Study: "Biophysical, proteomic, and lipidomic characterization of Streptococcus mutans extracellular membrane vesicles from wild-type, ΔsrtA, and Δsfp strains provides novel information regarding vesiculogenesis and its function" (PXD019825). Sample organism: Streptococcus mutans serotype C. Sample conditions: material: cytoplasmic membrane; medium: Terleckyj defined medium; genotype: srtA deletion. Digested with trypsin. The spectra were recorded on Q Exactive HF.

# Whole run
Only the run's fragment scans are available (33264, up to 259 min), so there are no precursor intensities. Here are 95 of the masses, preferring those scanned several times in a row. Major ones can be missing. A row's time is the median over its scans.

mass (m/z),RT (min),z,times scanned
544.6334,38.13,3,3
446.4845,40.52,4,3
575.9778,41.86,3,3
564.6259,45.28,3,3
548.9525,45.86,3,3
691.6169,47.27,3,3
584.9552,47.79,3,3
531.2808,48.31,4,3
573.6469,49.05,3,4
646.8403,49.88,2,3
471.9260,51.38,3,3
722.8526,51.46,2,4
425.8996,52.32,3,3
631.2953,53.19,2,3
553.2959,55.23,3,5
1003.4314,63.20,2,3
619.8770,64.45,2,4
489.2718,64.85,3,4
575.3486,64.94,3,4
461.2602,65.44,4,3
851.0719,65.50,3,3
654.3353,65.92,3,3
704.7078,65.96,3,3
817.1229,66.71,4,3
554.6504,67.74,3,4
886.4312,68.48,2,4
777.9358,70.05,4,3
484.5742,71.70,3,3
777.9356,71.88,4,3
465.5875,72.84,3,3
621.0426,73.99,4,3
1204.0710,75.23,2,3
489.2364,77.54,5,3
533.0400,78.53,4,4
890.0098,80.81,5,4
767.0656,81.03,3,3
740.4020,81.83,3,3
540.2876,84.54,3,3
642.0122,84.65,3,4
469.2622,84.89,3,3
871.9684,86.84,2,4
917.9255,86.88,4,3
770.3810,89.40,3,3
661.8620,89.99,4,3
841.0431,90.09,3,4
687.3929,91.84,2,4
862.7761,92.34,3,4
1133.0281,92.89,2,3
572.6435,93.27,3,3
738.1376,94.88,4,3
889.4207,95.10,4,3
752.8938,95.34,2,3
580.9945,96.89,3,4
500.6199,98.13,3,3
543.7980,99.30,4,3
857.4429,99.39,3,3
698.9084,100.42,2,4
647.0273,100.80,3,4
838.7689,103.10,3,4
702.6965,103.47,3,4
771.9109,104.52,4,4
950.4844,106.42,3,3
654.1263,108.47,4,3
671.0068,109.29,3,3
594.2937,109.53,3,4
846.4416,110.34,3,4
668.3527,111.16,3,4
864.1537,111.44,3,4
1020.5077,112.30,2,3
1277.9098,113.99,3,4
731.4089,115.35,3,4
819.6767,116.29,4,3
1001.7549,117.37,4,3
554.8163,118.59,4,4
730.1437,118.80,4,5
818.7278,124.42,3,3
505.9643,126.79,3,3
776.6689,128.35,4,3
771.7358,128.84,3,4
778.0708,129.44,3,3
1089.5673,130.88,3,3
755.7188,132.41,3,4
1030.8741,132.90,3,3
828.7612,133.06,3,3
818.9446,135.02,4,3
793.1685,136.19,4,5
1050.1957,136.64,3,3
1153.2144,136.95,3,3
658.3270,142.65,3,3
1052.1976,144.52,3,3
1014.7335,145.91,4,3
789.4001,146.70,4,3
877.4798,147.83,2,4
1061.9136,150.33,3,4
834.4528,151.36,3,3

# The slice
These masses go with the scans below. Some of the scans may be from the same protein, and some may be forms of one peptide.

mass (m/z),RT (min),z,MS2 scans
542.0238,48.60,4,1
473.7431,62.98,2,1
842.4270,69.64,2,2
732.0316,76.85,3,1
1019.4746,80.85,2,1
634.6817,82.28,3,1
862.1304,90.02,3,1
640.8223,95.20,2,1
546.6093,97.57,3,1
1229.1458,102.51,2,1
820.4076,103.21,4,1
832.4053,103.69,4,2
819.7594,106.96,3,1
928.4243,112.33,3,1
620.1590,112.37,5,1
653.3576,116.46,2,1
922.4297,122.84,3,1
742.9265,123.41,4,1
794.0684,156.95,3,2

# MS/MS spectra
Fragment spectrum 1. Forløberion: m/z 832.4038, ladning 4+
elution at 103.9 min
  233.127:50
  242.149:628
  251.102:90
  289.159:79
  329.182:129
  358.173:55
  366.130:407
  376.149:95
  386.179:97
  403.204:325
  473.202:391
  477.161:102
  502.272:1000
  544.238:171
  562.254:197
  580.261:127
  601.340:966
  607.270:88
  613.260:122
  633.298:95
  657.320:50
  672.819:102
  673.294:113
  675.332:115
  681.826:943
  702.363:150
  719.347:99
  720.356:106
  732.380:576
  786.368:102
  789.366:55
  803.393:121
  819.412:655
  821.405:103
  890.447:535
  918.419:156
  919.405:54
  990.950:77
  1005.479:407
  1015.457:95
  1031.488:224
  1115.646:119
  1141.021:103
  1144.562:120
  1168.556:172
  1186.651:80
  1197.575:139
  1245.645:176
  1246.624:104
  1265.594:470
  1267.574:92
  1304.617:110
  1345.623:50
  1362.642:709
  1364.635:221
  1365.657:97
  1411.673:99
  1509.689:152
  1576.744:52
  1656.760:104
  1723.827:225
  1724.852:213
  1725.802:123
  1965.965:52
Peak identities:
ion	m/z
b2	242.15
internal SY	251.10
y2	289.16
b3	329.18
internal DNK	358.17
internal SYD	366.13
internal PYD	376.15
y3-NH3	386.18
y3	403.20
internal PPYD	473.20
y4	502.27
internal PPYDA	544.24
y5	601.34
b5	607.27
y11^2	633.30
y12-H2O^2	672.82
y12^2	681.83
b6	720.36
y6	732.38
b7-H2O	803.39
y7	819.41
b7	821.41
y8	890.45
y9	1005.48
y11	1265.59
y12-NH3	1345.62
y12	1362.64
b27^2	1576.74
Possible identities:
  IQSYDLTILEDNKHFFPPYDASMVVNNR - 90%

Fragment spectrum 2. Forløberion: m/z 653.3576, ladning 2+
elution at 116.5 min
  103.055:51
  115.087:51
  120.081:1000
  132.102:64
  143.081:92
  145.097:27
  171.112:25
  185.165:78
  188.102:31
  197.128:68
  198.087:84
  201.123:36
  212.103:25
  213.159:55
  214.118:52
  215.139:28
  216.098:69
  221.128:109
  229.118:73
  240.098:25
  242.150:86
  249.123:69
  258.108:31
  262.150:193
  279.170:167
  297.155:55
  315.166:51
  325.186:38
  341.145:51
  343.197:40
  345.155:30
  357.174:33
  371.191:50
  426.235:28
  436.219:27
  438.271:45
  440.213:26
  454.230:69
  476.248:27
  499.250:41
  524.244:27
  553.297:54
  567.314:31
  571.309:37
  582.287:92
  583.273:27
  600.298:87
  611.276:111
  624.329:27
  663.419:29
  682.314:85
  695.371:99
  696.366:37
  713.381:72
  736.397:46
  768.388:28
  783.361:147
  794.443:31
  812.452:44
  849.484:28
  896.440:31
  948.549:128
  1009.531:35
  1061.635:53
Peak identities:
ion	m/z
a2	115.09
imm. F	120.08
y1	132.10
b2	143.08
internal AV	171.11
internal IV-CO	185.17
internal NT-CO	188.10
internal TI-H2O	197.13
internal NT-H2O	198.09
internal VE-CO	201.12
internal IV	213.16
internal VN	214.12
internal TI	215.14
internal NT	216.10
internal TF-CO	221.13
internal VE	229.12
internal EQ-H2O	240.10
b3	242.15
internal TF	249.12
internal EQ	258.11
y2	279.17
internal VNT-H2O	297.16
internal VNT	315.17
a4	343.20
internal VEQ	357.17
b4	371.19
y4-H2O	476.25
b5	499.25
b6-H2O	582.29
b6-NH3	583.27
b6	600.30
b7-H2O	695.37
b7	713.38
b8-H2O	794.44
b8	812.45
b10-H2O	1009.53
Possible identities:
  AAVEQTIVNTFL - 99%

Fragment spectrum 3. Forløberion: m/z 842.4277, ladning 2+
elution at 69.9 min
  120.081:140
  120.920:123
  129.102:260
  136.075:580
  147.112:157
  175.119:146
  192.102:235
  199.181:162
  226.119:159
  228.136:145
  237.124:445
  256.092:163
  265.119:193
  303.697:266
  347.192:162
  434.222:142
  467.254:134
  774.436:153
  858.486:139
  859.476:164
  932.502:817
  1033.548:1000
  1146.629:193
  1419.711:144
Peak identities:
ion	m/z
y1-H2O	129.10
imm. Y	136.08
y1	147.11
a2	237.12
b2	265.12
y3	347.19
y4	434.22
y7	774.44
y9	932.50
y10	1033.55
y11	1146.63
y14	1419.71
Possible identities:
  YTGTDLTGTLNLSAEK - 99%

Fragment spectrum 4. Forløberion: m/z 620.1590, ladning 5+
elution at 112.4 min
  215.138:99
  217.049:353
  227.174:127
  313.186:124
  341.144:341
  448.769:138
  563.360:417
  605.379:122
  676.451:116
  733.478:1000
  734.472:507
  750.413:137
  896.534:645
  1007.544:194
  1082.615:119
Peak identities:
ion	m/z
b2	227.17
internal LAQ	313.19
internal PQD	341.14
y7^2	448.77
y4	563.36
y5	676.45
y6	733.48
y7	896.53
y8	1082.62
Possible identities:
  ILAQLPNRDVIKPQDLSLWYGLFLRK - 60%
  anything else - 40%

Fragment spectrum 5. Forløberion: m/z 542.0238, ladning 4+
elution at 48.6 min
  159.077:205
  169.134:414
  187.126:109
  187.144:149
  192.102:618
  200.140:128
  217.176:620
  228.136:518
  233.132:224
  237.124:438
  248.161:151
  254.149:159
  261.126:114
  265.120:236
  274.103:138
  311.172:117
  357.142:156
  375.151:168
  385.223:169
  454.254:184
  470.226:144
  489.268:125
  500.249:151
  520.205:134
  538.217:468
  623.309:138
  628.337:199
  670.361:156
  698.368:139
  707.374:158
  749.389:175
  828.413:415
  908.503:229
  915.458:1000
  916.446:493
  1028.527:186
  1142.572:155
Peak identities:
ion	m/z
internal TG	159.08
internal LN-CO	200.14
internal LN	228.14
a2	237.12
y2	248.16
b2	265.12
internal GTD	274.10
internal TGTD	375.15
y3	385.22
y4	500.25
b5-H2O	520.21
b5	538.22
y13-H2O^2	698.37
y13^2	707.37
y14-NH3^2	749.39
y8	915.46
Possible identities:
  YTGTDLTGTLNLSAEKDHTK - 99%

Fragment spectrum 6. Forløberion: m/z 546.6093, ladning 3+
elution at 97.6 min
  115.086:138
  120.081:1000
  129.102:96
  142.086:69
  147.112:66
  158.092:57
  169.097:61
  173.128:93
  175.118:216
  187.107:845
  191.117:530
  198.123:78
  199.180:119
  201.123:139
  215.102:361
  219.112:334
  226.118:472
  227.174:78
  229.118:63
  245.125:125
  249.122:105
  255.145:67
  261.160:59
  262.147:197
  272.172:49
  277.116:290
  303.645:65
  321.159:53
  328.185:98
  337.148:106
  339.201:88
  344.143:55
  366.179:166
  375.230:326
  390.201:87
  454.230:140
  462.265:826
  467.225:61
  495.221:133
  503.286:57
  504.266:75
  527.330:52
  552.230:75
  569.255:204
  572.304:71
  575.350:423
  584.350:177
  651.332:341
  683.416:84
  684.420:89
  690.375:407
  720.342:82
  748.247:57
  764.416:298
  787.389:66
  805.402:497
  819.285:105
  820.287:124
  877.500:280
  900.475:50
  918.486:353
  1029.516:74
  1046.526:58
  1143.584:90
Peak identities:
ion	m/z
imm. F	120.08
y1-NH3	158.09
internal LS-CO	173.13
y1	175.12
a2	191.12
internal PQ-CO	198.12
internal LS	201.12
b2	219.11
internal PQ	226.12
internal LD	229.12
y2-NH3	245.13
internal FE-CO	249.12
y2	262.15
internal FE	277.12
internal PQL	339.20
internal LDD	344.14
b3	366.18
y3	375.23
internal PQLD	454.23
y4	462.27
a4	467.23
b4	495.22
internal PQLDD	569.26
y10^2	572.30
y5	575.35
y6	690.38
y7-H2O	787.39
y7	805.40
y8-H2O	900.48
y8	918.49
y9-NH3	1029.52
Possible identities:
  AFFEPQLDDLSISR - 99%

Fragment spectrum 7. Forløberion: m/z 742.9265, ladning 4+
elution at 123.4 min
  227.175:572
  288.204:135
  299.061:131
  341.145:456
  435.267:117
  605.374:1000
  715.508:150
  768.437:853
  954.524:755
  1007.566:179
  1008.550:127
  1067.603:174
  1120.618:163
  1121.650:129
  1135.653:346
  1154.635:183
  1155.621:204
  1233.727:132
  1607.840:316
Peak identities:
ion	m/z
b2	227.18
y2	288.20
internal PQD	341.15
y3	435.27
y5	605.37
y6	768.44
y7	954.52
y8	1067.60
y9	1154.64
b11	1233.73
y13	1607.84
Possible identities:
  ILAQLPNRDVIKPQDLSLWYGLFLR - 90%

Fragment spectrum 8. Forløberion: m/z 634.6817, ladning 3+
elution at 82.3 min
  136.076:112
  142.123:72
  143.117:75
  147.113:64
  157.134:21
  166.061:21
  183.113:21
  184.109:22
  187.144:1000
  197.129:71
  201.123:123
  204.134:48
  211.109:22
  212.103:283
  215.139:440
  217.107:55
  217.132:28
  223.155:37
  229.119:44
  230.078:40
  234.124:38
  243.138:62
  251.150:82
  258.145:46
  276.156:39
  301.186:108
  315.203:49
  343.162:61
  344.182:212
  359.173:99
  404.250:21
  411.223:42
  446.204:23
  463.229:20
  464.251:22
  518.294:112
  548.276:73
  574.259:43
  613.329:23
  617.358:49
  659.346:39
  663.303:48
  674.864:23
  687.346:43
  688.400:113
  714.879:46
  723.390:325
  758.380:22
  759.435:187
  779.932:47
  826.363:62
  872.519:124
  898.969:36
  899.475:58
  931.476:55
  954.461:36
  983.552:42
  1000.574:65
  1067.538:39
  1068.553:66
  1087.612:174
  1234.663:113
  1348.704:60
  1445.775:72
Peak identities:
ion	m/z
y1	147.11
internal PN-CO	184.11
a2	187.14
b2-H2O	197.13
internal PN	212.10
b2	215.14
y2-H2O	258.15
y2	276.16
b3	344.18
internal PNF	359.17
y3	404.25
internal PNFS	446.20
y4	518.29
internal PNFSQ	574.26
y5	617.36
y12^2	674.86
internal PNFSQL	687.35
y6	688.40
y13-NH3^2	714.88
y13^2	723.39
y7	759.44
y14^2	779.93
y8	872.52
y9-NH3	983.55
y9	1000.57
y10	1087.61
y13	1445.78
Possible identities:
  TIEIPNFSQLAAVNKEK - 99%
Another precursor seems to contribute: INDLTDPNM(ox)LAHLLKYDSTQGR/4 at m/z 633.57, with b3 343.16, y5 548.28, y6 663.30, y7 826.36, y8 954.46

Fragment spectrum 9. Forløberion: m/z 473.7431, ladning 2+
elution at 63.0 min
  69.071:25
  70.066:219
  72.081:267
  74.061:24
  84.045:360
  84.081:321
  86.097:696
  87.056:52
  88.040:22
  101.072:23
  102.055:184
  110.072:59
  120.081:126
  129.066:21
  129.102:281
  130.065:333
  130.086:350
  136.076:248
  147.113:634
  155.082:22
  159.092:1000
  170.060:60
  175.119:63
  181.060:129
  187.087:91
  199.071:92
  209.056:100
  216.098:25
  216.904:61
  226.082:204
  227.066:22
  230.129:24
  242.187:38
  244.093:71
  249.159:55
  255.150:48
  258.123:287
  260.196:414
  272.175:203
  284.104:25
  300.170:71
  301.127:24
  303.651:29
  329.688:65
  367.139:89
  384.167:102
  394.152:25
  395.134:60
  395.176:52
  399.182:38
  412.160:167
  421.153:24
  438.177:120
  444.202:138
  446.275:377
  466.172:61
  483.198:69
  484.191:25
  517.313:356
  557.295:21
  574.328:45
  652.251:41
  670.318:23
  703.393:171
Peak identities:
ion	m/z
imm. E-H2O	84.05
imm. K-NH3	84.08
imm. L/I	86.10
imm. N	87.06
a1	102.06
y1-H2O	129.10
y1-NH3	130.09
y1	147.11
imm. W	159.09
a2	216.10
b2-H2O	226.08
b2-NH3	227.07
internal WA-CO	230.13
y2-H2O	242.19
b2	244.09
internal WA	258.12
y2	260.20
internal WI-CO	272.18
internal WI	300.17
internal NW	301.13
b3-H2O	412.16
internal WAW	444.20
y3	446.28
b4-H2O	483.20
y4	517.31
y5	703.39
Possible identities:
  ENWAWIK - 99%

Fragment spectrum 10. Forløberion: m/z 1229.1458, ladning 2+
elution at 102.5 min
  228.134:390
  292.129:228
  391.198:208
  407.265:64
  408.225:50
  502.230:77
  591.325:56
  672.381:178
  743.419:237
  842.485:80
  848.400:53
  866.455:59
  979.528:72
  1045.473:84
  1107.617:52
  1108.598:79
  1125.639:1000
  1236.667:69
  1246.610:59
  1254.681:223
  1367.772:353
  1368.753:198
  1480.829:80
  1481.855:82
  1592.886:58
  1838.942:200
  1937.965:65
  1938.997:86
Peak identities:
ion	m/z
b2	228.13
internal YQ	292.13
b3	391.20
y3	407.27
b4-NH3	502.23
internal PSVVAH	591.33
y5	672.38
y6	743.42
y7	842.49
y10-H2O	1107.62
y10	1125.64
y11-H2O	1236.67
y11	1254.68
y12	1367.77
y16	1838.94
Possible identities:
  LNYQVDDQLLEPSVVAHQFLK selected as M+1 - 98%

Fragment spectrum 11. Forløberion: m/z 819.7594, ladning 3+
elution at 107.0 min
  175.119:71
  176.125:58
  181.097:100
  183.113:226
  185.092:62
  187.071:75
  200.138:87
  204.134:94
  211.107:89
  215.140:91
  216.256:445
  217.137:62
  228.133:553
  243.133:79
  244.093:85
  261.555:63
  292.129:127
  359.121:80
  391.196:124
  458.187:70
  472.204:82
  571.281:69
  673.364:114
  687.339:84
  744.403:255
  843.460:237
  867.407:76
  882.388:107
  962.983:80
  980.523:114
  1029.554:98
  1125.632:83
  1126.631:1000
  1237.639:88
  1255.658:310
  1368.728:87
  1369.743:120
Peak identities:
ion	m/z
internal PS	185.09
a2	200.14
y3^2	204.13
b2-NH3	211.11
internal LE-CO	215.14
b2	228.13
internal LE	243.13
internal DQ	244.09
internal YQ	292.13
b3	391.20
internal QVDD	458.19
internal DDQL	472.20
y5	673.36
y6	744.40
y7	843.46
y9	1029.55
y10	1126.63
y11-H2O	1237.64
y11	1255.66
y12	1368.73
y12+i	1369.74
Possible identities:
  LNYQVDDQLLEPSVVAHQ(deam)FLK - 95%

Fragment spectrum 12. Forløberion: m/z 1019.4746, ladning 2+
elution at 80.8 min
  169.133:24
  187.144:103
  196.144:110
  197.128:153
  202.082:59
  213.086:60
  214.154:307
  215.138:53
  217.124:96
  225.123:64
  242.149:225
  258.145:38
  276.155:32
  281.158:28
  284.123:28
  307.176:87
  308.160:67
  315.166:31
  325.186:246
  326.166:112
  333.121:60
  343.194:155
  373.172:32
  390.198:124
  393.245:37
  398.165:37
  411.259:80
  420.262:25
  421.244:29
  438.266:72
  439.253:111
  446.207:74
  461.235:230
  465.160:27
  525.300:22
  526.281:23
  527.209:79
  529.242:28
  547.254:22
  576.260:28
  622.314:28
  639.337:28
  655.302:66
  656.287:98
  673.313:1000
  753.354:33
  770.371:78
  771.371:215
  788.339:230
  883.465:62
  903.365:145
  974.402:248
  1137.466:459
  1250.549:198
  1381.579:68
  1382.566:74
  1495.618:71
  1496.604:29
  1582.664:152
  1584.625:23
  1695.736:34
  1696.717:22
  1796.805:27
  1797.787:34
Peak identities:
ion	m/z
internal IT-CO	187.14
internal IT-H2O	197.13
internal SN	202.08
internal DP	213.09
a2	214.15
internal IT	215.14
b2-NH3	225.12
b2	242.15
y2-H2O	258.15
y2	276.16
internal PDA	284.12
internal ISN	315.17
b3-H2O	325.19
internal SNM	333.12
b3	343.19
y3-NH3	373.17
y3	390.20
internal PDAN	398.17
b4-H2O	438.27
b4-NH3	439.25
internal ISNM	446.21
y4	461.24
internal YADD	465.16
b5-H2O	525.30
b5-NH3	526.28
internal PDANE	527.21
y5	576.26
y6-H2O	655.30
y6-NH3	656.29
y6	673.31
b7-NH3	771.37
y7	788.34
b8-H2O	883.47
y8	903.37
y9	974.40
y10	1137.47
y11	1250.55
y12	1381.58
y13	1495.62
y14	1582.66
y15	1695.74
y16	1796.81
Possible identities:
  QITISNMIYADDPDANEK - 99%

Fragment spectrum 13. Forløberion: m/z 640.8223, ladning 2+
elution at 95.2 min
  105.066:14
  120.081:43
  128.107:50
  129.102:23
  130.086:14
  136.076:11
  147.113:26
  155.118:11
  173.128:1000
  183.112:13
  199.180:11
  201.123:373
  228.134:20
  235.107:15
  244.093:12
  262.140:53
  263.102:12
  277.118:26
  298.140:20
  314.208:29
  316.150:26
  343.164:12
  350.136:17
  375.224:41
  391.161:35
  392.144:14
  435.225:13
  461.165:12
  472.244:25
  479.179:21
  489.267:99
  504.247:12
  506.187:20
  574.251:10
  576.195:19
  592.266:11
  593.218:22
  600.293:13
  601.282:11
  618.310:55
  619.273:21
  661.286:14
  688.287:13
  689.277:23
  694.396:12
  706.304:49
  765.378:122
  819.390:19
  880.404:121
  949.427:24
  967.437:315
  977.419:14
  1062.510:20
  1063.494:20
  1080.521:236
Peak identities:
ion	m/z
imm. F	120.08
y1-H2O	129.10
y1-NH3	130.09
y1	147.11
a2	173.13
b2-H2O	183.11
b2	201.12
internal NL	228.13
internal DF-CO	235.11
internal EN	244.09
y2	262.14
internal DF	263.10
internal FE	277.12
internal LSD-H2O	298.14
b3	314.21
internal LSD	316.15
internal NLD	343.16
internal SDF	350.14
y3	375.22
internal FEN	391.16
internal DFE	392.14
y4-NH3	472.24
internal SDFE	479.18
y4	489.27
internal FENL	504.25
internal DFEN	506.19
y5-H2O	600.29
y5-NH3	601.28
y5	618.31
y6	765.38
y7	880.40
y8-H2O	949.43
y8	967.44
y9-H2O	1062.51
y9-NH3	1063.49
y9	1080.52
Possible identities:
  SILSDFENLDK - 99%

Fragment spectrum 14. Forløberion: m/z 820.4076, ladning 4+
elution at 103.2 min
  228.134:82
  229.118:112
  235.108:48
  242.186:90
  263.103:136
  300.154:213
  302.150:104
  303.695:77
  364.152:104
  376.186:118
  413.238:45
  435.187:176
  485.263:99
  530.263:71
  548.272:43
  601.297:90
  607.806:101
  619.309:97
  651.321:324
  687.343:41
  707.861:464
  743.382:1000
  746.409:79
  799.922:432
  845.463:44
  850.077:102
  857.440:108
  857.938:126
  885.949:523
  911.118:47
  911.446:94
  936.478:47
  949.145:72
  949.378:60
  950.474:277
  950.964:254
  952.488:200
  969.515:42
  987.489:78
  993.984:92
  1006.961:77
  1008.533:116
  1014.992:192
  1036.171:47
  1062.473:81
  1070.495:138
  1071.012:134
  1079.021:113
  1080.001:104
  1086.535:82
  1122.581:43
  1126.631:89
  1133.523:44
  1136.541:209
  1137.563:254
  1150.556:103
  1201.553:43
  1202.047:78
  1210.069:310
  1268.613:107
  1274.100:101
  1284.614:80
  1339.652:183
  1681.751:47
Peak identities:
ion	m/z
internal IN	228.13
internal DL	229.12
internal FD-CO	235.11
internal LK	242.19
internal FD	263.10
internal DLA	300.15
b3-H2O	302.15
internal TFD	364.15
internal FDL	376.19
internal DLAL	413.24
b4	435.19
y8^2	485.26
b5-H2O	530.26
b5	548.27
b6-H2O	601.30
y10^2	607.81
b6	619.31
y11^2	651.32
y12^2	707.86
y13^2	743.38
y14^2	799.92
y15^2	857.44
y15^2+i	857.94
y16^2	885.95
y24^3	911.12
y24^3+i	911.45
y17^2	950.47
y8-NH3	952.49
y8	969.52
y18^2	1014.99
y27^3	1036.17
y19-NH3^2	1070.50
y19^2	1079.02
b10	1122.58
y20^2	1136.54
y21-NH3^2	1201.55
y21-NH3^2+i	1202.05
y21^2	1210.07
b23^2	1268.61
y22^2	1274.10
y11-NH3	1284.61
Possible identities:
  ATFDLALKFDQEEGDIALSNMPEINANRR - 99%

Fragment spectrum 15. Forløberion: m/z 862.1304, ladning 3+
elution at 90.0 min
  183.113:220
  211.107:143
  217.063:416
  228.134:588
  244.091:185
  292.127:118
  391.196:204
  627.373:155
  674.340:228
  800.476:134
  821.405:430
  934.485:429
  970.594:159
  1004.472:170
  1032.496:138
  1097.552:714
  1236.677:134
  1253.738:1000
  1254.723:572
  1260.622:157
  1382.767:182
Relative to scan 11, the neutral mass is about 127.11 Da heavier. Recurring here: that scan's b2 and b3. Shifted by that mass: that scan's y5 to 800.48 (y6 here), y7 to 970.59 (y8 here), y10 to 1253.74 (y11 here), y11 to 1382.77 (y12 here).
Peak identities:
ion	m/z
b2-NH3	211.11
b2	228.13
b3	391.20
y11^2	627.37
y6	800.48
y8	970.59
y11	1253.74
y12	1382.77
Possible identities:
  LNYQVDDQLLEPSVVAHQFLKK - 90%

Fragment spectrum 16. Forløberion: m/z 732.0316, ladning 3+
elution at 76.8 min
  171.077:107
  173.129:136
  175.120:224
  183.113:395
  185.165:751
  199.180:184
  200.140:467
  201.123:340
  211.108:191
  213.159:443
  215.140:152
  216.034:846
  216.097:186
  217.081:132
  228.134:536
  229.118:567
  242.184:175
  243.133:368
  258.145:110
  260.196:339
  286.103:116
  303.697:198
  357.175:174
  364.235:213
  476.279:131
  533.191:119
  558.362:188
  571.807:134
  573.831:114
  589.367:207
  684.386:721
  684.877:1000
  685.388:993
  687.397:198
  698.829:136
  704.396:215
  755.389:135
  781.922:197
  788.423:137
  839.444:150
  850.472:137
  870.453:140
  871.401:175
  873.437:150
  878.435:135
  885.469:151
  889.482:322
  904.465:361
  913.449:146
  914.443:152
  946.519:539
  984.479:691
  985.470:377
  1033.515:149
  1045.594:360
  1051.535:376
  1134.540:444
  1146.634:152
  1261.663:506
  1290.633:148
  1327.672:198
Peak identities:
ion	m/z
a2	200.14
b2-NH3	211.11
b2	228.13
y2-H2O	242.18
y2	260.20
y5	558.36
y6	687.40
y7	850.47
y9-H2O	1033.52
y9	1051.54
y10-H2O	1146.63
y11	1327.67
Possible identities:
  LNTDNTAHYISNYEGQLLK - 90%

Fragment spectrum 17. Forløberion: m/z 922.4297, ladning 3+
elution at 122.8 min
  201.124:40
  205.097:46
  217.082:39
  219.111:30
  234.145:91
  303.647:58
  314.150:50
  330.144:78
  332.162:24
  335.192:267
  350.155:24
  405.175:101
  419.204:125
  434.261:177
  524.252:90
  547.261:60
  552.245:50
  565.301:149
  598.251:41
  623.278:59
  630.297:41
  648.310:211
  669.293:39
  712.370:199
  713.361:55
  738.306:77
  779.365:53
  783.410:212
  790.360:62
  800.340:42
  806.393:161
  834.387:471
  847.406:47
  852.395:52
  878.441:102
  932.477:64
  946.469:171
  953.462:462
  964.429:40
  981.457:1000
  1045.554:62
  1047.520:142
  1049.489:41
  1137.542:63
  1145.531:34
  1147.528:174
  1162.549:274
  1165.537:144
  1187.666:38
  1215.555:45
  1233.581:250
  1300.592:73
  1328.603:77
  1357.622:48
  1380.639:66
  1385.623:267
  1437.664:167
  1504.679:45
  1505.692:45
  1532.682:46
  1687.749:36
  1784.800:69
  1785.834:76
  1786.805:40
Peak identities:
ion	m/z
internal VT	201.12
internal GF	205.10
internal DT	217.08
internal FA	219.11
y2	234.15
internal FPS-H2O	314.15
internal FPS	332.16
y3	335.19
internal AFM	350.16
internal PSYG	405.18
b3	419.20
y4	434.26
b4	547.26
internal PSYGF	552.25
y5	565.30
internal PSYGFA	623.28
b5-H2O	630.30
b5	648.31
y6	712.37
y7	783.41
a6	806.39
b6	834.39
y8	946.47
a7	953.46
b7-NH3	964.43
b7	981.46
y9	1047.52
a9	1137.54
y10-NH3	1145.53
b9-H2O	1147.53
y10	1162.55
b9	1165.54
y11-H2O	1215.56
y11	1233.58
b10	1328.60
a11	1357.62
y12	1380.64
b11	1385.62
y13	1437.66
b12	1532.68
y15	1687.75
y16	1784.80
Possible identities:
  RFDQTWFPSYGFADTYAFMVTSK - 99%

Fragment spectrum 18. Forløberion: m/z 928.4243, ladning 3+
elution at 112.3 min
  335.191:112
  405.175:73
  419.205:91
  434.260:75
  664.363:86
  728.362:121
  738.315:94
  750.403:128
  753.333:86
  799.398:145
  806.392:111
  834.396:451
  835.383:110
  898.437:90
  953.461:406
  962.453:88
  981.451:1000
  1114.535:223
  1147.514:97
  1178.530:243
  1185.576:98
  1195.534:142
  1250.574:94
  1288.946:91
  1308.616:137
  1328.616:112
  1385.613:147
Peak identities:
ion	m/z
y3	335.19
internal PSYG	405.18
b3	419.21
y4	434.26
y6-CH4SO	664.36
y6	728.36
y7	799.40
a6	806.39
b6	834.40
a7	953.46
y8	962.45
b7	981.45
y10-CH4SO	1114.54
b9-H2O	1147.51
y10	1178.53
y11-CH4SO	1185.58
b10	1328.62
b11	1385.61
Possible identities:
  RFDQTWFPSYGFADTYAFM(ox)VTSK selected as M+2 - 99%

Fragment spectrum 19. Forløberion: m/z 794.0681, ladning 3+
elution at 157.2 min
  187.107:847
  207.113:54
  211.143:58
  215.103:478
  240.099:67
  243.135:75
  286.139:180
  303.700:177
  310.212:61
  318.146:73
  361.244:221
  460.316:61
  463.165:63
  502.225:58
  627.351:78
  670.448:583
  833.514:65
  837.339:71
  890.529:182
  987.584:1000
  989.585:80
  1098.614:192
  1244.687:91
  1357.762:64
Peak identities:
ion	m/z
a2	187.11
internal PL	211.14
b2	215.10
internal LE	243.14
b3	286.14
internal PLV	310.21
internal PGY	318.15
y3	361.24
y4	460.32
b5-H2O	502.23
internal PGYPLV	627.35
y6	670.45
y7	833.51
b8	837.34
y8	890.53
y9	987.58
y10-NH3	1098.61
y11	1244.69
y12	1357.76
Possible identities:
  DVASFMDAWLEQPGYPLVTLK - 99%

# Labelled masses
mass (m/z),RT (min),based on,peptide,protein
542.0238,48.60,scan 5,YTGTDLTGTLNLSAEKDHTK,Osmoprotectant ABC transporter substrate-binding protein (A0AAX1K1X3)
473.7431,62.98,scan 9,ENWAWIK,pepN
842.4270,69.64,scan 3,YTGTDLTGTLNLSAEK,Osmoprotectant ABC transporter substrate-binding protein (A0AAX1K1X3)
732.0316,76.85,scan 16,LNTDNTAHYISNYEGQLLK,pepN
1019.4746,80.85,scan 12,QITISNMIYADDPDANEK,pepN
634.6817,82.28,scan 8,TIEIPNFSQLAAVNKEK,pepN
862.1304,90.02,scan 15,LNYQVDDQLLEPSVVAHQFLKK,Osmoprotectant ABC transporter substrate-binding protein (A0AAX1K1X3)
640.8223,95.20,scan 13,SILSDFENLDK,pepN
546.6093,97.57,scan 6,AFFEPQLDDLSISR,pepN
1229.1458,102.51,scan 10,LNYQVDDQLLEPSVVAHQFLK selected as M+1,Osmoprotectant ABC transporter substrate-binding protein (A0AAX1K1X3)
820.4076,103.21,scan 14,ATFDLALKFDQEEGDIALSNMPEINANRR,pepN
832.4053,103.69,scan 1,IQSYDLTILEDNKHFFPPYDASMVVNNR,Osmoprotectant ABC transporter substrate-binding protein (A0AAX1K1X3)
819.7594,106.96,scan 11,LNYQVDDQLLEPSVVAHQ(deam)FLK,Osmoprotectant ABC transporter substrate-binding protein (A0AAX1K1X3)
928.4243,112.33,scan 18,RFDQTWFPSYGFADTYAFM(ox)VTSK selected as M+2,Osmoprotectant ABC transporter substrate-binding protein (A0AAX1K1X3)
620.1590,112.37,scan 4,ILAQLPNRDVIKPQDLSLWYGLFLRK (uncertain),"pepN, if the peptide is right"
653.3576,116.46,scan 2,AAVEQTIVNTFL,pepN
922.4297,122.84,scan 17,RFDQTWFPSYGFADTYAFMVTSK,Osmoprotectant ABC transporter substrate-binding protein (A0AAX1K1X3)
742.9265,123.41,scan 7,ILAQLPNRDVIKPQDLSLWYGLFLR,pepN
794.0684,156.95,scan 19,DVASFMDAWLEQPGYPLVTLK,pepN

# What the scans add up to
- Scans 1, 3, 5, 10, 11, 15, 17 and 18: 6 peptides of Osmoprotectant ABC transporter substrate-binding protein (IGS65_007395, A0AAX1K1X3). These scans cover residues 95-114, 126-148, 227-254 and 281-302 of its 311 residues.
- Scans 2, 6, 7, 8, 9, 12, 13, 14, 16 and 19: 10 peptides of Aminopeptidase (pepN, Q8DU26). These scans cover residues 139-167, 430-450, 494-510, 515-544, 640-657, 729-753, 767-773, 804-817 and 838-849 of its 849 residues. Scan 4 may belong here too.